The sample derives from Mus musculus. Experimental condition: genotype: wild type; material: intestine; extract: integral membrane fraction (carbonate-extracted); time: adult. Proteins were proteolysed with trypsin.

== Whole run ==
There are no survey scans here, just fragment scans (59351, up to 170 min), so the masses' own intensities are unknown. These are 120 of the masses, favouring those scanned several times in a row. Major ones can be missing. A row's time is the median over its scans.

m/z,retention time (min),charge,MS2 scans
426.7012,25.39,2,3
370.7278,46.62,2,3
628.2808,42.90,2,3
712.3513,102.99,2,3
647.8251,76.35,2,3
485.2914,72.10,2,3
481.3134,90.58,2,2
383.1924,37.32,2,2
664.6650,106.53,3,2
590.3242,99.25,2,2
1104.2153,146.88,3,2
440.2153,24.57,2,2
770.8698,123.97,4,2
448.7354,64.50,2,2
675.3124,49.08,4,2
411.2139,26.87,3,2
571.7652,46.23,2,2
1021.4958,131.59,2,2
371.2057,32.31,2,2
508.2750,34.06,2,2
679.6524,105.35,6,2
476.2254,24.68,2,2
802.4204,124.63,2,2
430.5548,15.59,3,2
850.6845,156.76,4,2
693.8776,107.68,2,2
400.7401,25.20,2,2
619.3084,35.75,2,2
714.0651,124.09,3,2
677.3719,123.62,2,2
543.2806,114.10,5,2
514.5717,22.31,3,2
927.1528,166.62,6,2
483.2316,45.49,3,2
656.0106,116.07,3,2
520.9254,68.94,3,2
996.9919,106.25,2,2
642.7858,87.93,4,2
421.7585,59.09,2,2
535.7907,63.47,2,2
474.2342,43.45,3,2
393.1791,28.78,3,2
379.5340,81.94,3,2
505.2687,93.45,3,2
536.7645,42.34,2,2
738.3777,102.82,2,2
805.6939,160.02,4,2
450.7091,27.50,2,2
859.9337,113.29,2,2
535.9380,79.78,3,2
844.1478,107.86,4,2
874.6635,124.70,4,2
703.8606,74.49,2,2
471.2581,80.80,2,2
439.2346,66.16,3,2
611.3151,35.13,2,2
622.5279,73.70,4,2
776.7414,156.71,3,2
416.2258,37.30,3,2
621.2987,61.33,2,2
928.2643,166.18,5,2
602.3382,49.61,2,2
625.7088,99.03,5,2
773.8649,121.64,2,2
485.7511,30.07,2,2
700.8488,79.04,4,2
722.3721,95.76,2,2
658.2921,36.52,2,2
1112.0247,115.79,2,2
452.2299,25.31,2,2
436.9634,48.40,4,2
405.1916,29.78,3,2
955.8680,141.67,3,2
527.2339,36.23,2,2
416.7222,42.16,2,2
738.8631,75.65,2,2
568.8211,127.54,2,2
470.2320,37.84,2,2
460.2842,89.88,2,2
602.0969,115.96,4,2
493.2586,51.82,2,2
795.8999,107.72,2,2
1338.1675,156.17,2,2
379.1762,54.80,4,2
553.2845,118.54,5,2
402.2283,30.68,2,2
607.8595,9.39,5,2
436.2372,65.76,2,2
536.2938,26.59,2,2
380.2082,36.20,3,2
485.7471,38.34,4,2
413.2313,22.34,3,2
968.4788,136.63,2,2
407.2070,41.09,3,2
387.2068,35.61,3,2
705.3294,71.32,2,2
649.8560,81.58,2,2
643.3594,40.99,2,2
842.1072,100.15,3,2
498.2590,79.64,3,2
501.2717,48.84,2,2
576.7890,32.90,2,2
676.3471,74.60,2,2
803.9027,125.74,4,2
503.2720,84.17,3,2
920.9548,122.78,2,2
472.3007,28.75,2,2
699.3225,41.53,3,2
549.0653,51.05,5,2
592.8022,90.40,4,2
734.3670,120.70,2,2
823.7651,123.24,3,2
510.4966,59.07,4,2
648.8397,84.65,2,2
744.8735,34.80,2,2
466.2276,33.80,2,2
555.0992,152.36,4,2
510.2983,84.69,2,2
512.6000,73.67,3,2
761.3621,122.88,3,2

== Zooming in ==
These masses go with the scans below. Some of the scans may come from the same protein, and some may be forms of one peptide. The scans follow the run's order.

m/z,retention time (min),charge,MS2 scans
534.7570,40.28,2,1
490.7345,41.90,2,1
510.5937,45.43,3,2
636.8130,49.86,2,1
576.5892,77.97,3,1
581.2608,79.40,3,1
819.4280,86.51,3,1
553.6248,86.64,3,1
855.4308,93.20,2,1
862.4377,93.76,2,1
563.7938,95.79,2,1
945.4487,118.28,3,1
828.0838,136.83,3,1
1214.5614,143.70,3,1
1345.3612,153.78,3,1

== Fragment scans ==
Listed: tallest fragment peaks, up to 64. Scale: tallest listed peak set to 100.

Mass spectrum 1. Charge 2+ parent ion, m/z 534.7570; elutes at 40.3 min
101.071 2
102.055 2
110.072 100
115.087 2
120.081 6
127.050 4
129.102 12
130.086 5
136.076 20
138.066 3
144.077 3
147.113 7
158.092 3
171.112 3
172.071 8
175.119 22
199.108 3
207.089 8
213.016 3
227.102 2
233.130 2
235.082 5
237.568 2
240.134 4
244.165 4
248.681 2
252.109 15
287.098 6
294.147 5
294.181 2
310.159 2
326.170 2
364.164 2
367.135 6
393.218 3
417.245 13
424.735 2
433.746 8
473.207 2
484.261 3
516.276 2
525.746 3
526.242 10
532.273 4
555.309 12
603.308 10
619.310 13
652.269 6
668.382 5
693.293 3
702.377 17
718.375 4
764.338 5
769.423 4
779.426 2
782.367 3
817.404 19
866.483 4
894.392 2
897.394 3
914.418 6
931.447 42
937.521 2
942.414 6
Match: HNDVADLER
ID confidence: 99%
From: Serine palmitoyltransferase 1 (Sptlc1, O35704)
Assignments:
- imm E, 102.055
- imm H, 110.072
- y1-NH3, 158.092
- internal-VA, 171.112
- y1, 175.119
- b2-NH3, 235.082
- b2, 252.109
- b3, 367.135
- y3, 417.245
- precursor-H2O^2, 525.746
- precursor-NH3^2, 526.242
- y4, 532.273
- y5, 603.308
- b6, 652.269
- y6, 702.377
- y7, 817.404
- b8, 894.392
- y8-NH3, 914.418
- y8, 931.447

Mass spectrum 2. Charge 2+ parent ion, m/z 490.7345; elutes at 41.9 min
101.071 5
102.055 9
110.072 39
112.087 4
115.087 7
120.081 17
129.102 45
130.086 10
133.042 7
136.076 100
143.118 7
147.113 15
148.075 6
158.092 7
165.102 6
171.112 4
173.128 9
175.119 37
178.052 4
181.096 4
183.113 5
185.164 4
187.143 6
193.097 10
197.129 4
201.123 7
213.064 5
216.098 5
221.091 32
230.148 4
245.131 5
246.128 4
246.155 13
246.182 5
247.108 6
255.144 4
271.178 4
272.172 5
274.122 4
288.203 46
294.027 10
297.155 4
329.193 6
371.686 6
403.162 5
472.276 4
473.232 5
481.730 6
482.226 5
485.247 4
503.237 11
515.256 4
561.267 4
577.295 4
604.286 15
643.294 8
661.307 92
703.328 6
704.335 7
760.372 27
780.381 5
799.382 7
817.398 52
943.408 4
Match: YGVGTC(+71.04)GPR
ID confidence: 90%
From: Serine palmitoyltransferase 1 (Sptlc1, O35704)
Assignments:
- imm R-NH3, 112.087
- imm Y, 136.076
- y1-NH3, 158.092
- y1, 175.119
- a2, 193.097
- b2, 221.091
- y2-NH3, 255.144
- y2, 272.172
- y3, 329.193
- y7-H2O^2, 371.686
- precursor-H2O^2, 481.730
- precursor-NH3^2, 482.226
- y4, 503.237
- y5, 604.286
- y6-H2O, 643.294
- y6, 661.307
- y7, 760.372
- y8-H2O, 799.382
- y8, 817.398

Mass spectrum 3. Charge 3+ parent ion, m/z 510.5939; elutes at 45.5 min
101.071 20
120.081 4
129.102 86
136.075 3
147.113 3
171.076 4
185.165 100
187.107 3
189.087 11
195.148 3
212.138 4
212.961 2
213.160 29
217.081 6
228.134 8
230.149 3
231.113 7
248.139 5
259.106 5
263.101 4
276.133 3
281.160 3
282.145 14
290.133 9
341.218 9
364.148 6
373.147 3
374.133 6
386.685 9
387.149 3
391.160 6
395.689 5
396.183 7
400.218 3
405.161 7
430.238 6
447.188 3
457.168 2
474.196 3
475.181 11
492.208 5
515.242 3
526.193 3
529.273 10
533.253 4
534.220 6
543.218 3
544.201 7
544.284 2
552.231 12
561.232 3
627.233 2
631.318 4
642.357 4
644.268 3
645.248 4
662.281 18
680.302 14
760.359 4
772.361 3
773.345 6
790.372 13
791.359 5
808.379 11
Match: TRGVDLQESNPASR
ID confidence: 90%
From: Ras-related protein Rab-5C (Rab5c, P35278)
Assignments:
- imm Q, 101.071
- y4, 430.238
- b5, 529.273
- y5, 544.284
- y6, 631.318
- b6, 642.357
- y7, 760.359

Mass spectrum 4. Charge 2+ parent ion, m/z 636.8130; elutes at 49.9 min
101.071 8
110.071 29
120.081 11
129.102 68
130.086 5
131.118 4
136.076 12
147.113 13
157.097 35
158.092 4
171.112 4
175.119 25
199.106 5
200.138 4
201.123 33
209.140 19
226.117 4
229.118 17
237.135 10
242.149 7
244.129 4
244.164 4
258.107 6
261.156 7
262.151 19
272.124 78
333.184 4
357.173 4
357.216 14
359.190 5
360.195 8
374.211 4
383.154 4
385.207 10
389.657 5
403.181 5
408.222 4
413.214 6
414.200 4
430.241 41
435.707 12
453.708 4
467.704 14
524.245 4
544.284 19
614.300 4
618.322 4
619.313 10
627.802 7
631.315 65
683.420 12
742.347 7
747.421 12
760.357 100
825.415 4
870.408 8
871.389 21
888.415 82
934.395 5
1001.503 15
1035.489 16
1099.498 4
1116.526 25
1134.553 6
Relative to scan 3, the neutral mass is about 257.15 Da lighter. Shared peaks include scan 3's y4, y5, y6 and y7. Moved by the same mass: that scan's b5 to 272.124 (b3 here), b6 to 385.207 (b4 here).
Match: GVDLQESNPASR
ID confidence: 99%
From: Ras-related protein Rab-5C (Rab5c, P35278)
Assignments:
- imm Q, 101.071
- a2, 129.102
- b2, 157.097
- y1-NH3, 158.092
- y1, 175.119
- internal-DL-CO, 201.123
- internal-DL, 229.118
- internal-LQ, 242.149
- a3, 244.129
- internal-QE, 258.107
- y2, 262.151
- b3, 272.124
- y3, 333.184
- internal-DLQ, 357.173
- b4, 385.207
- y4-NH3, 413.214
- y4, 430.241
- y8-H2O^2, 435.707
- y5, 544.284
- precursor-H2O^2, 627.802
- y6, 631.315
- y7-H2O, 742.347
- y7, 760.357
- y8-H2O, 870.408
- y8-NH3, 871.389
- y8, 888.415
- y9, 1001.503
- y10-NH3, 1099.498
- y10, 1116.526

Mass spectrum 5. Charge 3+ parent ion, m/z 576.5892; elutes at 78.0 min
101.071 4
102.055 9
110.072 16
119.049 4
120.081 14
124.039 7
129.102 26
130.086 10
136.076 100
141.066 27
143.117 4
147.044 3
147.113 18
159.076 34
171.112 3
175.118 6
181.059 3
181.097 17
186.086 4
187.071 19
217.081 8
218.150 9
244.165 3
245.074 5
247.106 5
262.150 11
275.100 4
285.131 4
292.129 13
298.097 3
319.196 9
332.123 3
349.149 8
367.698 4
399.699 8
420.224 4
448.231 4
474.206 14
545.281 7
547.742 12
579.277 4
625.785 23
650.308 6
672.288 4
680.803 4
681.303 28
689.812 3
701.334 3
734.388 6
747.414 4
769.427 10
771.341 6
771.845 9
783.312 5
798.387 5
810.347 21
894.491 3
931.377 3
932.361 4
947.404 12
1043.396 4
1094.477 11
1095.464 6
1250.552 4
Match: GEYQGVFHC(+57.02)AMETAK
ID confidence: 99%
From: Mitochondrial dicarboxylate carrier (Slc25a10, Q9QZD8)
Assignments:
- imm Q, 101.071
- imm E, 102.055
- imm H, 110.072
- imm F, 120.081
- y1-H2O, 129.102
- y1-NH3, 130.086
- imm Y, 136.076
- y1, 147.113
- a2, 159.076
- internal-QG, 186.086
- b2, 187.071
- y2, 218.150
- internal-YQ, 292.129
- internal-HC(+57.02), 298.097
- y3, 319.196
- b3-H2O, 332.123
- internal-YQG, 349.149
- y8^2, 474.206
- y9^2, 547.742
- y5, 579.277
- y11^2, 625.785
- y6, 650.308
- y12-H2O^2, 680.803
- y12-NH3^2, 681.303
- y12^2, 689.812
- y13^2, 771.341
- y13^2 isotope, 771.845
- y7, 810.347
- y8, 947.404
- y9, 1094.477
- y11, 1250.552

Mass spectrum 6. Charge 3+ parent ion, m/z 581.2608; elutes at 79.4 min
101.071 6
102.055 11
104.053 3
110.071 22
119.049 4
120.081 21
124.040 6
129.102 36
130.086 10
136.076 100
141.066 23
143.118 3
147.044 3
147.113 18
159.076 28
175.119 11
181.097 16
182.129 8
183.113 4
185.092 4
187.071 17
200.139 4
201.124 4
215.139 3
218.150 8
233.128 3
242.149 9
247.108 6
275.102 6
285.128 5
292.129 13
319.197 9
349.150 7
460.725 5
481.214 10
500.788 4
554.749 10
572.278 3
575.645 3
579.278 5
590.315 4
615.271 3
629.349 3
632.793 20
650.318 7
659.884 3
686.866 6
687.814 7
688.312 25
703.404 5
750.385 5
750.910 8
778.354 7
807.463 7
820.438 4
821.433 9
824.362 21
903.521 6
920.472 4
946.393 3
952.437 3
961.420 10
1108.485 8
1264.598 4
Relative to scan 5, the neutral mass is about 14.01 Da heavier. The peaks in common include scan 5's b2, y1, y2, y3, y5 and y6. Moved by the same mass, divided by the ion's charge: that scan's y7 to 824.362, y8 to 961.420, y8^2 to 481.214, y9 to 1108.485, y9^2 to 554.749.
Match: GEYQGVFHC(+71.04)AMETAK
ID confidence: 90%
From: Mitochondrial dicarboxylate carrier (Slc25a10, Q9QZD8)
Assignments:
- imm Q, 101.071
- imm E, 102.055
- imm M, 104.053
- imm H, 110.071
- imm F, 120.081
- y1-H2O, 129.102
- y1-NH3, 130.086
- imm Y, 136.076
- y1, 147.113
- a2, 159.076
- b2, 187.071
- y2-H2O, 200.139
- y2-NH3, 201.124
- y2, 218.150
- internal-YQ, 292.129
- y3, 319.197
- internal-YQG, 349.150
- y8^2, 481.214
- y9^2, 554.749
- y5, 579.278
- y11^2, 632.793
- y6, 650.318
- y12-H2O^2, 687.814
- y12-NH3^2, 688.312
- y13^2, 778.354
- y7, 824.362
- y8, 961.420
- y9, 1108.485

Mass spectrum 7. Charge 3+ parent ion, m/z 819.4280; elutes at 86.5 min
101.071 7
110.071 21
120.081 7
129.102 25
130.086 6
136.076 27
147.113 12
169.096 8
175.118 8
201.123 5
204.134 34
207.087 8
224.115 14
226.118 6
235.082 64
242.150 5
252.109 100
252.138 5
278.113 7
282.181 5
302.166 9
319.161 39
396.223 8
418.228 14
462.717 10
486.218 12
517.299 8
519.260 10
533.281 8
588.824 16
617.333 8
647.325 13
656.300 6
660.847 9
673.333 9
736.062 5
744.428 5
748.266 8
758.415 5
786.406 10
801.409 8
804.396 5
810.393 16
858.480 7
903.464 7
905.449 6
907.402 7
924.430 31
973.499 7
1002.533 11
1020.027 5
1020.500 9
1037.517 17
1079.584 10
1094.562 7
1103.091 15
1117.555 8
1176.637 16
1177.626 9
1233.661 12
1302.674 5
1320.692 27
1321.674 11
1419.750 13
Match: NHPALNYNIVSGPPTHNIVVN(+0.98)GK
ID confidence: 99%
From: Serine palmitoyltransferase 1 (Sptlc1, O35704)
Assignments:
- imm H, 110.071
- y1-H2O, 129.102
- y1-NH3, 130.086
- imm Y, 136.076
- y1, 147.113
- internal-PA, 169.096
- y2, 204.134
- a2, 224.115
- b2-NH3, 235.082
- b2, 252.109
- internal-NY, 278.113
- internal-PAL, 282.181
- y3, 319.161
- internal-PALN, 396.223
- y4, 418.228
- b8^2, 462.717
- y5, 517.299
- b9^2, 519.260
- b5, 533.281
- y11^2, 588.824
- y12^2, 617.333
- b6, 647.325
- y13^2, 660.847
- internal-PALNYN, 673.333
- y7, 744.428
- y15-NH3^2, 758.415
- b7, 810.393
- b17-NH3^2, 905.449
- b8-NH3, 907.402
- b8, 924.430
- b19^2, 1020.027
- b9-NH3, 1020.500
- b9, 1037.517
- y10, 1079.584
- y21-NH3^2, 1094.562
- y21^2, 1103.091
- y11, 1176.637
- y12, 1233.661
- y13-H2O, 1302.674
- y13, 1320.692
- y14, 1419.750

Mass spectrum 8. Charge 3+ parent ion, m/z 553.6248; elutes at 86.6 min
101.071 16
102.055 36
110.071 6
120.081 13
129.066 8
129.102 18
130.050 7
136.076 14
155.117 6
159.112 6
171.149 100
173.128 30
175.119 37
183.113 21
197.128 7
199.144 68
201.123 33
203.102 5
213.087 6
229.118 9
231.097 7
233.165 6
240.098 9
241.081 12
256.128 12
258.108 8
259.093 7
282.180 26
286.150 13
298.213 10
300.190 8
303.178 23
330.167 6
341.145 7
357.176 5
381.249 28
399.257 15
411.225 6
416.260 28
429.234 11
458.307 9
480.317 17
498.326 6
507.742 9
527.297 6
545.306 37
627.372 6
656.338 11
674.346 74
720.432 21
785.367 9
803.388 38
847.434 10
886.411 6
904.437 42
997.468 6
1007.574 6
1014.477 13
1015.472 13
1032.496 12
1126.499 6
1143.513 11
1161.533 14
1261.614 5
Match: VVVTVEQTEEELQR
ID confidence: 99%
From: Serine palmitoyltransferase 1 (Sptlc1, O35704)
Assignments:
- imm Q, 101.071
- imm E, 102.055
- a2, 171.149
- internal-VT-CO, 173.128
- y1, 175.119
- internal-VT-H2O, 183.113
- b2, 199.144
- internal-VT, 201.123
- internal-TE-CO, 203.102
- internal-TE-H2O, 213.087
- internal-VE, 229.118
- internal-TE, 231.097
- internal-EQ-H2O, 240.098
- internal-EE-H2O, 241.081
- internal-EQ, 258.108
- internal-EE, 259.093
- internal-VVT-H2O, 282.180
- y2-NH3, 286.150
- b3, 298.213
- internal-VVT, 300.190
- y2, 303.178
- internal-TVE, 330.167
- internal-VEQ, 357.176
- b4-H2O, 381.249
- b4, 399.257
- y3, 416.260
- internal-VTVE, 429.234
- b5-H2O, 480.317
- b5, 498.326
- y8-H2O^2, 507.742
- y4-H2O, 527.297
- y4, 545.306
- b6, 627.372
- y5-H2O, 656.338
- y5, 674.346
- y6, 803.388
- y7, 904.437
- y8-H2O, 1014.477
- y8-NH3, 1015.472
- y8, 1032.496
- y9, 1161.533

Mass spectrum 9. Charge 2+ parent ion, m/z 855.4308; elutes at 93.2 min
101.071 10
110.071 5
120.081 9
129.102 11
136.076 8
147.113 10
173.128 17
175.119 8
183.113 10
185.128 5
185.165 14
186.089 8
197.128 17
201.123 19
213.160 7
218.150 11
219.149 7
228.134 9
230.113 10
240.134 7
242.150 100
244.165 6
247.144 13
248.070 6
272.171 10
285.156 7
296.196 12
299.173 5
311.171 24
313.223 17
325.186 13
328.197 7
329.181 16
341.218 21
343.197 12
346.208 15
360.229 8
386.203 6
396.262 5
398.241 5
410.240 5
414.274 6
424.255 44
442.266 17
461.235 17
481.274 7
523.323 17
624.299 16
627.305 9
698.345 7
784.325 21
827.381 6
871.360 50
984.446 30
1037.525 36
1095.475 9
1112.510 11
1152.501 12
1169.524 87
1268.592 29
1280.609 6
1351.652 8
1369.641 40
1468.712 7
Match: GALVTVGQLSC(+57.02)YDQAK
ID confidence: 99%
From: Mitochondrial dicarboxylate carrier (Slc25a10, Q9QZD8)
Assignments:
- a2, 101.071
- y1-H2O, 129.102
- imm Y, 136.076
- y1, 147.113
- internal-AL, 185.128
- internal-LV-CO, 185.165
- internal-GQ, 186.089
- y2-NH3, 201.123
- internal-LV, 213.160
- y2, 218.150
- b3, 242.150
- internal-SC(+57.02), 248.070
- internal-VGQ, 285.156
- internal-GQL, 299.173
- a4, 313.223
- y3-H2O, 328.197
- y3-NH3, 329.181
- b4, 341.218
- y3, 346.208
- internal-TVGQ, 386.203
- internal-VGQL, 398.241
- a5, 414.274
- b5-H2O, 424.255
- b5, 442.266
- y4, 461.235
- b6-H2O, 523.323
- y5, 624.299
- y6, 784.325
- y7, 871.360
- y8, 984.446
- y9-NH3, 1095.475
- y9, 1112.510
- y10-NH3, 1152.501
- y10, 1169.524
- y11, 1268.592
- y12, 1369.641
- y13, 1468.712

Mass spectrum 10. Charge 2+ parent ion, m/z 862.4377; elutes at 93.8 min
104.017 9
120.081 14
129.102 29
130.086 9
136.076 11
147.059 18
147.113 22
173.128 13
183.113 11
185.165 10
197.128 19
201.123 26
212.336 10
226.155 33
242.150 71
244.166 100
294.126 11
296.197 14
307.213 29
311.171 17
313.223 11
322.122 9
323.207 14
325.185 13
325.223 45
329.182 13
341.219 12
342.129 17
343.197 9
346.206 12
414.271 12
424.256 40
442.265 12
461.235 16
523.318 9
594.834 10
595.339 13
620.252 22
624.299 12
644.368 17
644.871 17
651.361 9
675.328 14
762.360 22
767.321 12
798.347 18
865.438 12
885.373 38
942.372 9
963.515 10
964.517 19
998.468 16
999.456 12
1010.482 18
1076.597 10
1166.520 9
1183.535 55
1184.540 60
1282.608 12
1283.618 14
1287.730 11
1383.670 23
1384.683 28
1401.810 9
Against scan 9, the neutral mass is about 14.01 Da heavier. Recurring here: scan 9's b3, b4, b5, y1, y3, y4 and y5. Moved by the same mass: scan 9's y6 to 798.347, y7 to 885.373, y8 to 998.468, y10 to 1183.535, y11 to 1282.608.
Match: GALVTVGQLSC(+71.04)YDQAK
ID confidence: 90%
From: Mitochondrial dicarboxylate carrier (Slc25a10, Q9QZD8)
Assignments:
- y1-H2O, 129.102
- y1-NH3, 130.086
- imm Y, 136.076
- y1, 147.113
- y2-NH3, 201.123
- b3, 242.150
- a4, 313.223
- b4-H2O, 323.207
- y3-NH3, 329.182
- b4, 341.219
- y3, 346.206
- a5, 414.271
- b5-H2O, 424.256
- b5, 442.265
- y4, 461.235
- b6-H2O, 523.318
- y5, 624.299
- y6, 798.347
- y7, 885.373
- y8, 998.468
- y10-NH3, 1166.520
- y10, 1183.535
- y10 isotope, 1184.540
- y11, 1282.608
- y11 isotope, 1283.618
- y12, 1383.670
- y12 isotope, 1384.683

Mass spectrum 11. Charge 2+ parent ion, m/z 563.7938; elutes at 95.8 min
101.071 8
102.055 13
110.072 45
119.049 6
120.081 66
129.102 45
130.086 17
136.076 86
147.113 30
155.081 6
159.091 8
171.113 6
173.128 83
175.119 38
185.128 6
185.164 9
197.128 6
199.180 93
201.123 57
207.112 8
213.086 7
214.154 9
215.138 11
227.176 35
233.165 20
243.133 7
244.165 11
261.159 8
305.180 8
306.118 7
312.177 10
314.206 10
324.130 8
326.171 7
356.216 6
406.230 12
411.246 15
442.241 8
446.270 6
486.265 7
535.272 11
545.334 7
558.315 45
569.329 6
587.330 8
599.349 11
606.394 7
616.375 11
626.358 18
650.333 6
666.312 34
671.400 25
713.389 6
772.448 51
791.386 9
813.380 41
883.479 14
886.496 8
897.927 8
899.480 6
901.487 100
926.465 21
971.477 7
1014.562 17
Match: SLLFMETSAK
ID confidence: 99%
From: Ras-related protein Rab-5C (Rab5c, P35278) (or a close relative)
Assignments:
- imm E, 102.055
- imm F, 120.081
- y1-H2O, 129.102
- y1-NH3, 130.086
- y1, 147.113
- a2, 173.128
- b2, 201.123
- y3, 305.180
- b3, 314.206
- y4, 406.230
- y5, 535.272
- y6, 666.312
- y7, 813.380
- y8, 926.465
Probably mixed in: RIESLNEEIAFLKK, 3+, precursor 563.99. Ions: b4 486.265, b5 599.349, y5 606.394, b6 713.389, b8 971.477

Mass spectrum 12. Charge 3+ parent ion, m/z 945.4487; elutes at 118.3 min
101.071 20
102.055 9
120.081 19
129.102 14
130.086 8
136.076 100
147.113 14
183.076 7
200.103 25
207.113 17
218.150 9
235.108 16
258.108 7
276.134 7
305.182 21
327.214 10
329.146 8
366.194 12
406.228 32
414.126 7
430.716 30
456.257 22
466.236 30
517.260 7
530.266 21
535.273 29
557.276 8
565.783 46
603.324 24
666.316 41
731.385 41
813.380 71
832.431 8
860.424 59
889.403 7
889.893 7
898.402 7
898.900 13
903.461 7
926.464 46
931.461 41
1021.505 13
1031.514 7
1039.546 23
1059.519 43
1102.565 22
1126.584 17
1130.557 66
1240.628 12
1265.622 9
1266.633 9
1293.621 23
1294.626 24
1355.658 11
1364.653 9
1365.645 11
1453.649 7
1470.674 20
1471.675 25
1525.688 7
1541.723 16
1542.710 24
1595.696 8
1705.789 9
Relative to scan 11, this peptide measures about 1707.75 Da heavier. Shared peaks include scan 11's y1, y3, y4, y5, y6, y7 and y8.
Match: RAVEFQEAQAYADDNSLLFMETSAK
ID confidence: 99%
From: Ras-related protein Rab-5C (Rab5c, P35278)
Assignments:
- imm Q, 101.071
- imm E, 102.055
- imm F, 120.081
- y1-H2O, 129.102
- y1-NH3, 130.086
- imm Y, 136.076
- y1, 147.113
- internal-AQ, 200.103
- internal-AY-CO, 207.113
- y2, 218.150
- internal-AY, 235.108
- internal-QE, 258.108
- internal-FQ, 276.134
- y3, 305.182
- b3, 327.214
- internal-QEA, 329.146
- b6^2, 366.194
- y4, 406.228
- b7^2, 430.716
- b4, 456.257
- b8^2, 466.236
- y5-H2O, 517.260
- b9^2, 530.266
- y5, 535.273
- b10-NH3^2, 557.276
- b10^2, 565.783
- b5, 603.324
- y6, 666.316
- b6, 731.385
- y7, 813.380
- a7, 832.431
- b7, 860.424
- b16-NH3^2, 889.893
- b16^2, 898.402
- b16^2 isotope, 898.900
- y8, 926.464
- b8, 931.461
- y9, 1039.546
- b9, 1059.519
- a10, 1102.565
- y10, 1126.584
- b10, 1130.557
- y11, 1240.628
- a11, 1265.622
- a11 isotope, 1266.633
- b11, 1293.621
- b11 isotope, 1294.626
- y12, 1355.658
- b12, 1364.653
- y13-NH3, 1453.649
- y13, 1470.674
- y13 isotope, 1471.675
- y14, 1541.723

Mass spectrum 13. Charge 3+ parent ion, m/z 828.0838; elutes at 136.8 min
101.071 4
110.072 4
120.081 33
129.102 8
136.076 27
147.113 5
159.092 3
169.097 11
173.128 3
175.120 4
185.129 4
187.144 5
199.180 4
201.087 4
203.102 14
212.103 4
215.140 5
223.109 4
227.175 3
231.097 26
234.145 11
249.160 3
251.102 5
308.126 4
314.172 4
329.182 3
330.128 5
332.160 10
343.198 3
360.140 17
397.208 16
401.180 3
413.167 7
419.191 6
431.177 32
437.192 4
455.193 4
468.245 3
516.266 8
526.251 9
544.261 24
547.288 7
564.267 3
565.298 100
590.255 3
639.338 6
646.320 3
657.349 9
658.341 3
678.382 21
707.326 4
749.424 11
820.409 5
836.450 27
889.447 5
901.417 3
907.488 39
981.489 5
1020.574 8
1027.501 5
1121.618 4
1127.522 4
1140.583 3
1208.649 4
Match: TEEAIIYSYGFSTIASAIPAYSK
ID confidence: 99%
From: Serine palmitoyltransferase 1 (Sptlc1, O35704)
Assignments:
- imm F, 120.081
- y1-H2O, 129.102
- imm Y, 136.076
- y1, 147.113
- internal-PA, 169.097
- internal-AI, 185.129
- internal-TI-CO, 187.144
- internal-II-CO, 199.180
- internal-EA, 201.087
- a2, 203.102
- internal-TI, 215.140
- internal-YS-CO, 223.109
- internal-II, 227.175
- b2, 231.097
- y2, 234.145
- internal-YS, 251.102
- internal-SYG, 308.126
- internal-EAI, 314.172
- internal-EEA, 330.128
- internal-PAY, 332.160
- internal-IASA, 343.198
- b3, 360.140
- y3, 397.208
- b4-H2O, 413.167
- internal-PAYS, 419.191
- b4, 431.177
- internal-SYGF, 455.193
- y4, 468.245
- a5, 516.266
- b5-H2O, 526.251
- b5, 544.261
- y5-H2O, 547.288
- y5, 565.298
- b6-H2O, 639.338
- b6, 657.349
- y6, 678.382
- y7, 749.424
- b7, 820.409
- y8, 836.450
- y9, 907.488
- y10, 1020.574
- y11, 1121.618
- b10, 1127.522
- y12, 1208.649

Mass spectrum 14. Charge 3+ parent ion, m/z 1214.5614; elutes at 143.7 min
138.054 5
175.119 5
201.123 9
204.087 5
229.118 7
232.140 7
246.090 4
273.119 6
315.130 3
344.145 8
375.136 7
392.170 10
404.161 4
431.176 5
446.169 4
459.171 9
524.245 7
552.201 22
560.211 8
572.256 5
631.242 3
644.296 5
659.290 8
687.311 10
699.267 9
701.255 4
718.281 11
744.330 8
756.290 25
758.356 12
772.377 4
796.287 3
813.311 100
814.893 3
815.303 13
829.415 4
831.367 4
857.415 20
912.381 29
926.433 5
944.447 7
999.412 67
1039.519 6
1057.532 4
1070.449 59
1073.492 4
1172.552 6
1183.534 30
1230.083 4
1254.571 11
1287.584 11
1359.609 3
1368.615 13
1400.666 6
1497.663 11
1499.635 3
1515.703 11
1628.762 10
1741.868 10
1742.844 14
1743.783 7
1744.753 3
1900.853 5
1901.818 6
Match: GVTEHYGISIDDIDLISANMENALASVGGFC(+57.02)C(+57.02)GR
ID confidence: 99%
From: Serine palmitoyltransferase 1 (Sptlc1, O35704)
Assignments:
- y1, 175.119
- internal-VT, 201.123
- internal-ID, 229.118
- y2, 232.140
- internal-NM, 246.090
- internal-SAN, 273.119
- internal-ENA, 315.130
- internal-IDD, 344.145
- internal-NME, 375.136
- y3, 392.170
- internal-SANM, 404.161
- internal-SIDD, 431.176
- internal-ANME, 446.169
- internal-DDID, 459.171
- b5, 524.245
- y4, 552.201
- b12^2, 644.296
- b6, 687.311
- y5, 699.267
- b7, 744.330
- y6, 756.290
- b14^2, 758.356
- y7-NH3, 796.287
- y7, 813.311
- b15^2, 814.893
- a8, 829.415
- b8, 857.415
- y8, 912.381
- b9-H2O, 926.433
- b9, 944.447
- y9, 999.412
- b10-H2O, 1039.519
- b10, 1057.532
- y10, 1070.449
- b11, 1172.552
- y11, 1183.534
- b23^2, 1230.083
- y12, 1254.571
- b12, 1287.584
- y13, 1368.615
- b13, 1400.666
- y14, 1497.663
- b14, 1515.703
- b16, 1741.868

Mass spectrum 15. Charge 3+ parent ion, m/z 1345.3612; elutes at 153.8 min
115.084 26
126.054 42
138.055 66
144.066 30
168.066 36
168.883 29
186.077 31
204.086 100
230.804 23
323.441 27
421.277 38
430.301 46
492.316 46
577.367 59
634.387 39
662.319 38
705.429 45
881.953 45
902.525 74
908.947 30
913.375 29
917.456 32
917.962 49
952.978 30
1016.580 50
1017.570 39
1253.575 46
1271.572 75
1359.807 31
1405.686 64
Match: LSGQGYC(+57.02)FSASLPPLLAAAAIEALNIMEENPDIFAVLK
ID confidence: 60%
Competing matches: something else (confidence 40%)
From: Serine palmitoyltransferase 1 (Sptlc1, O35704), if the peptide is right
Assignments:
- internal-LPPL, 421.277
- y4, 430.301
- internal-PPLLA, 492.316
- y5, 577.367
- y8, 902.525
- b8, 913.375
- y9, 1016.580
- b12-H2O, 1253.575
- b12, 1271.572
- y12, 1405.686

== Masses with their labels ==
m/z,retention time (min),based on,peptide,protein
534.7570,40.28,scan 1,HNDVADLER,Sptlc1
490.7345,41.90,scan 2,YGVGTC(+71.04)GPR,Sptlc1
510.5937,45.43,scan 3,TRGVDLQESNPASR,Rab5c
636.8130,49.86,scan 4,GVDLQESNPASR,Rab5c
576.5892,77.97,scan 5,GEYQGVFHC(+57.02)AMETAK,Slc25a10
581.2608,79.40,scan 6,GEYQGVFHC(+71.04)AMETAK,Slc25a10
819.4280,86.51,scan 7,NHPALNYNIVSGPPTHNIVVN(+0.98)GK,Sptlc1
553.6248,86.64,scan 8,VVVTVEQTEEELQR,Sptlc1
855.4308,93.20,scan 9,GALVTVGQLSC(+57.02)YDQAK,Slc25a10
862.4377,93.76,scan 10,GALVTVGQLSC(+71.04)YDQAK,Slc25a10
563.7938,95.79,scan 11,SLLFMETSAK,Rab5c (or a close relative)
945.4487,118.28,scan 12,RAVEFQEAQAYADDNSLLFMETSAK,Rab5c
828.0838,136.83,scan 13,TEEAIIYSYGFSTIASAIPAYSK,Sptlc1
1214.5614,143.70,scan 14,GVTEHYGISIDDIDLISANMENALASVGGFC(+57.02)C(+57.02)GR,Sptlc1
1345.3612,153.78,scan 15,LSGQGYC(+57.02)FSASLPPLLAAAAIEALNIMEENPDIFAVLK (uncertain),"Sptlc1, if the peptide is right"

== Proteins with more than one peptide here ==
- Scans 1, 2, 7, 8, 13 and 14: 6 peptides of Serine palmitoyltransferase 1 (Sptlc1, O35704). These scans cover residues 76-98, 128-136, 158-180, 211-219, 288-321 and 446-459 of its 473 residues. Scan 15 may belong here too.
- Scans 3, 4, 11 and 12: 4 peptides of Ras-related protein Rab-5C (Rab5c, P35278). These scans cover residues 142-166 and 197-210 of its 216 residues. 1 of the peptides could also come from a close relative.
- Scans 5, 6, 9 and 10: 2 peptides of Mitochondrial dicarboxylate carrier (Slc25a10, Q9QZD8). These scans cover residues 170-185 and 231-245 of its 287 residues.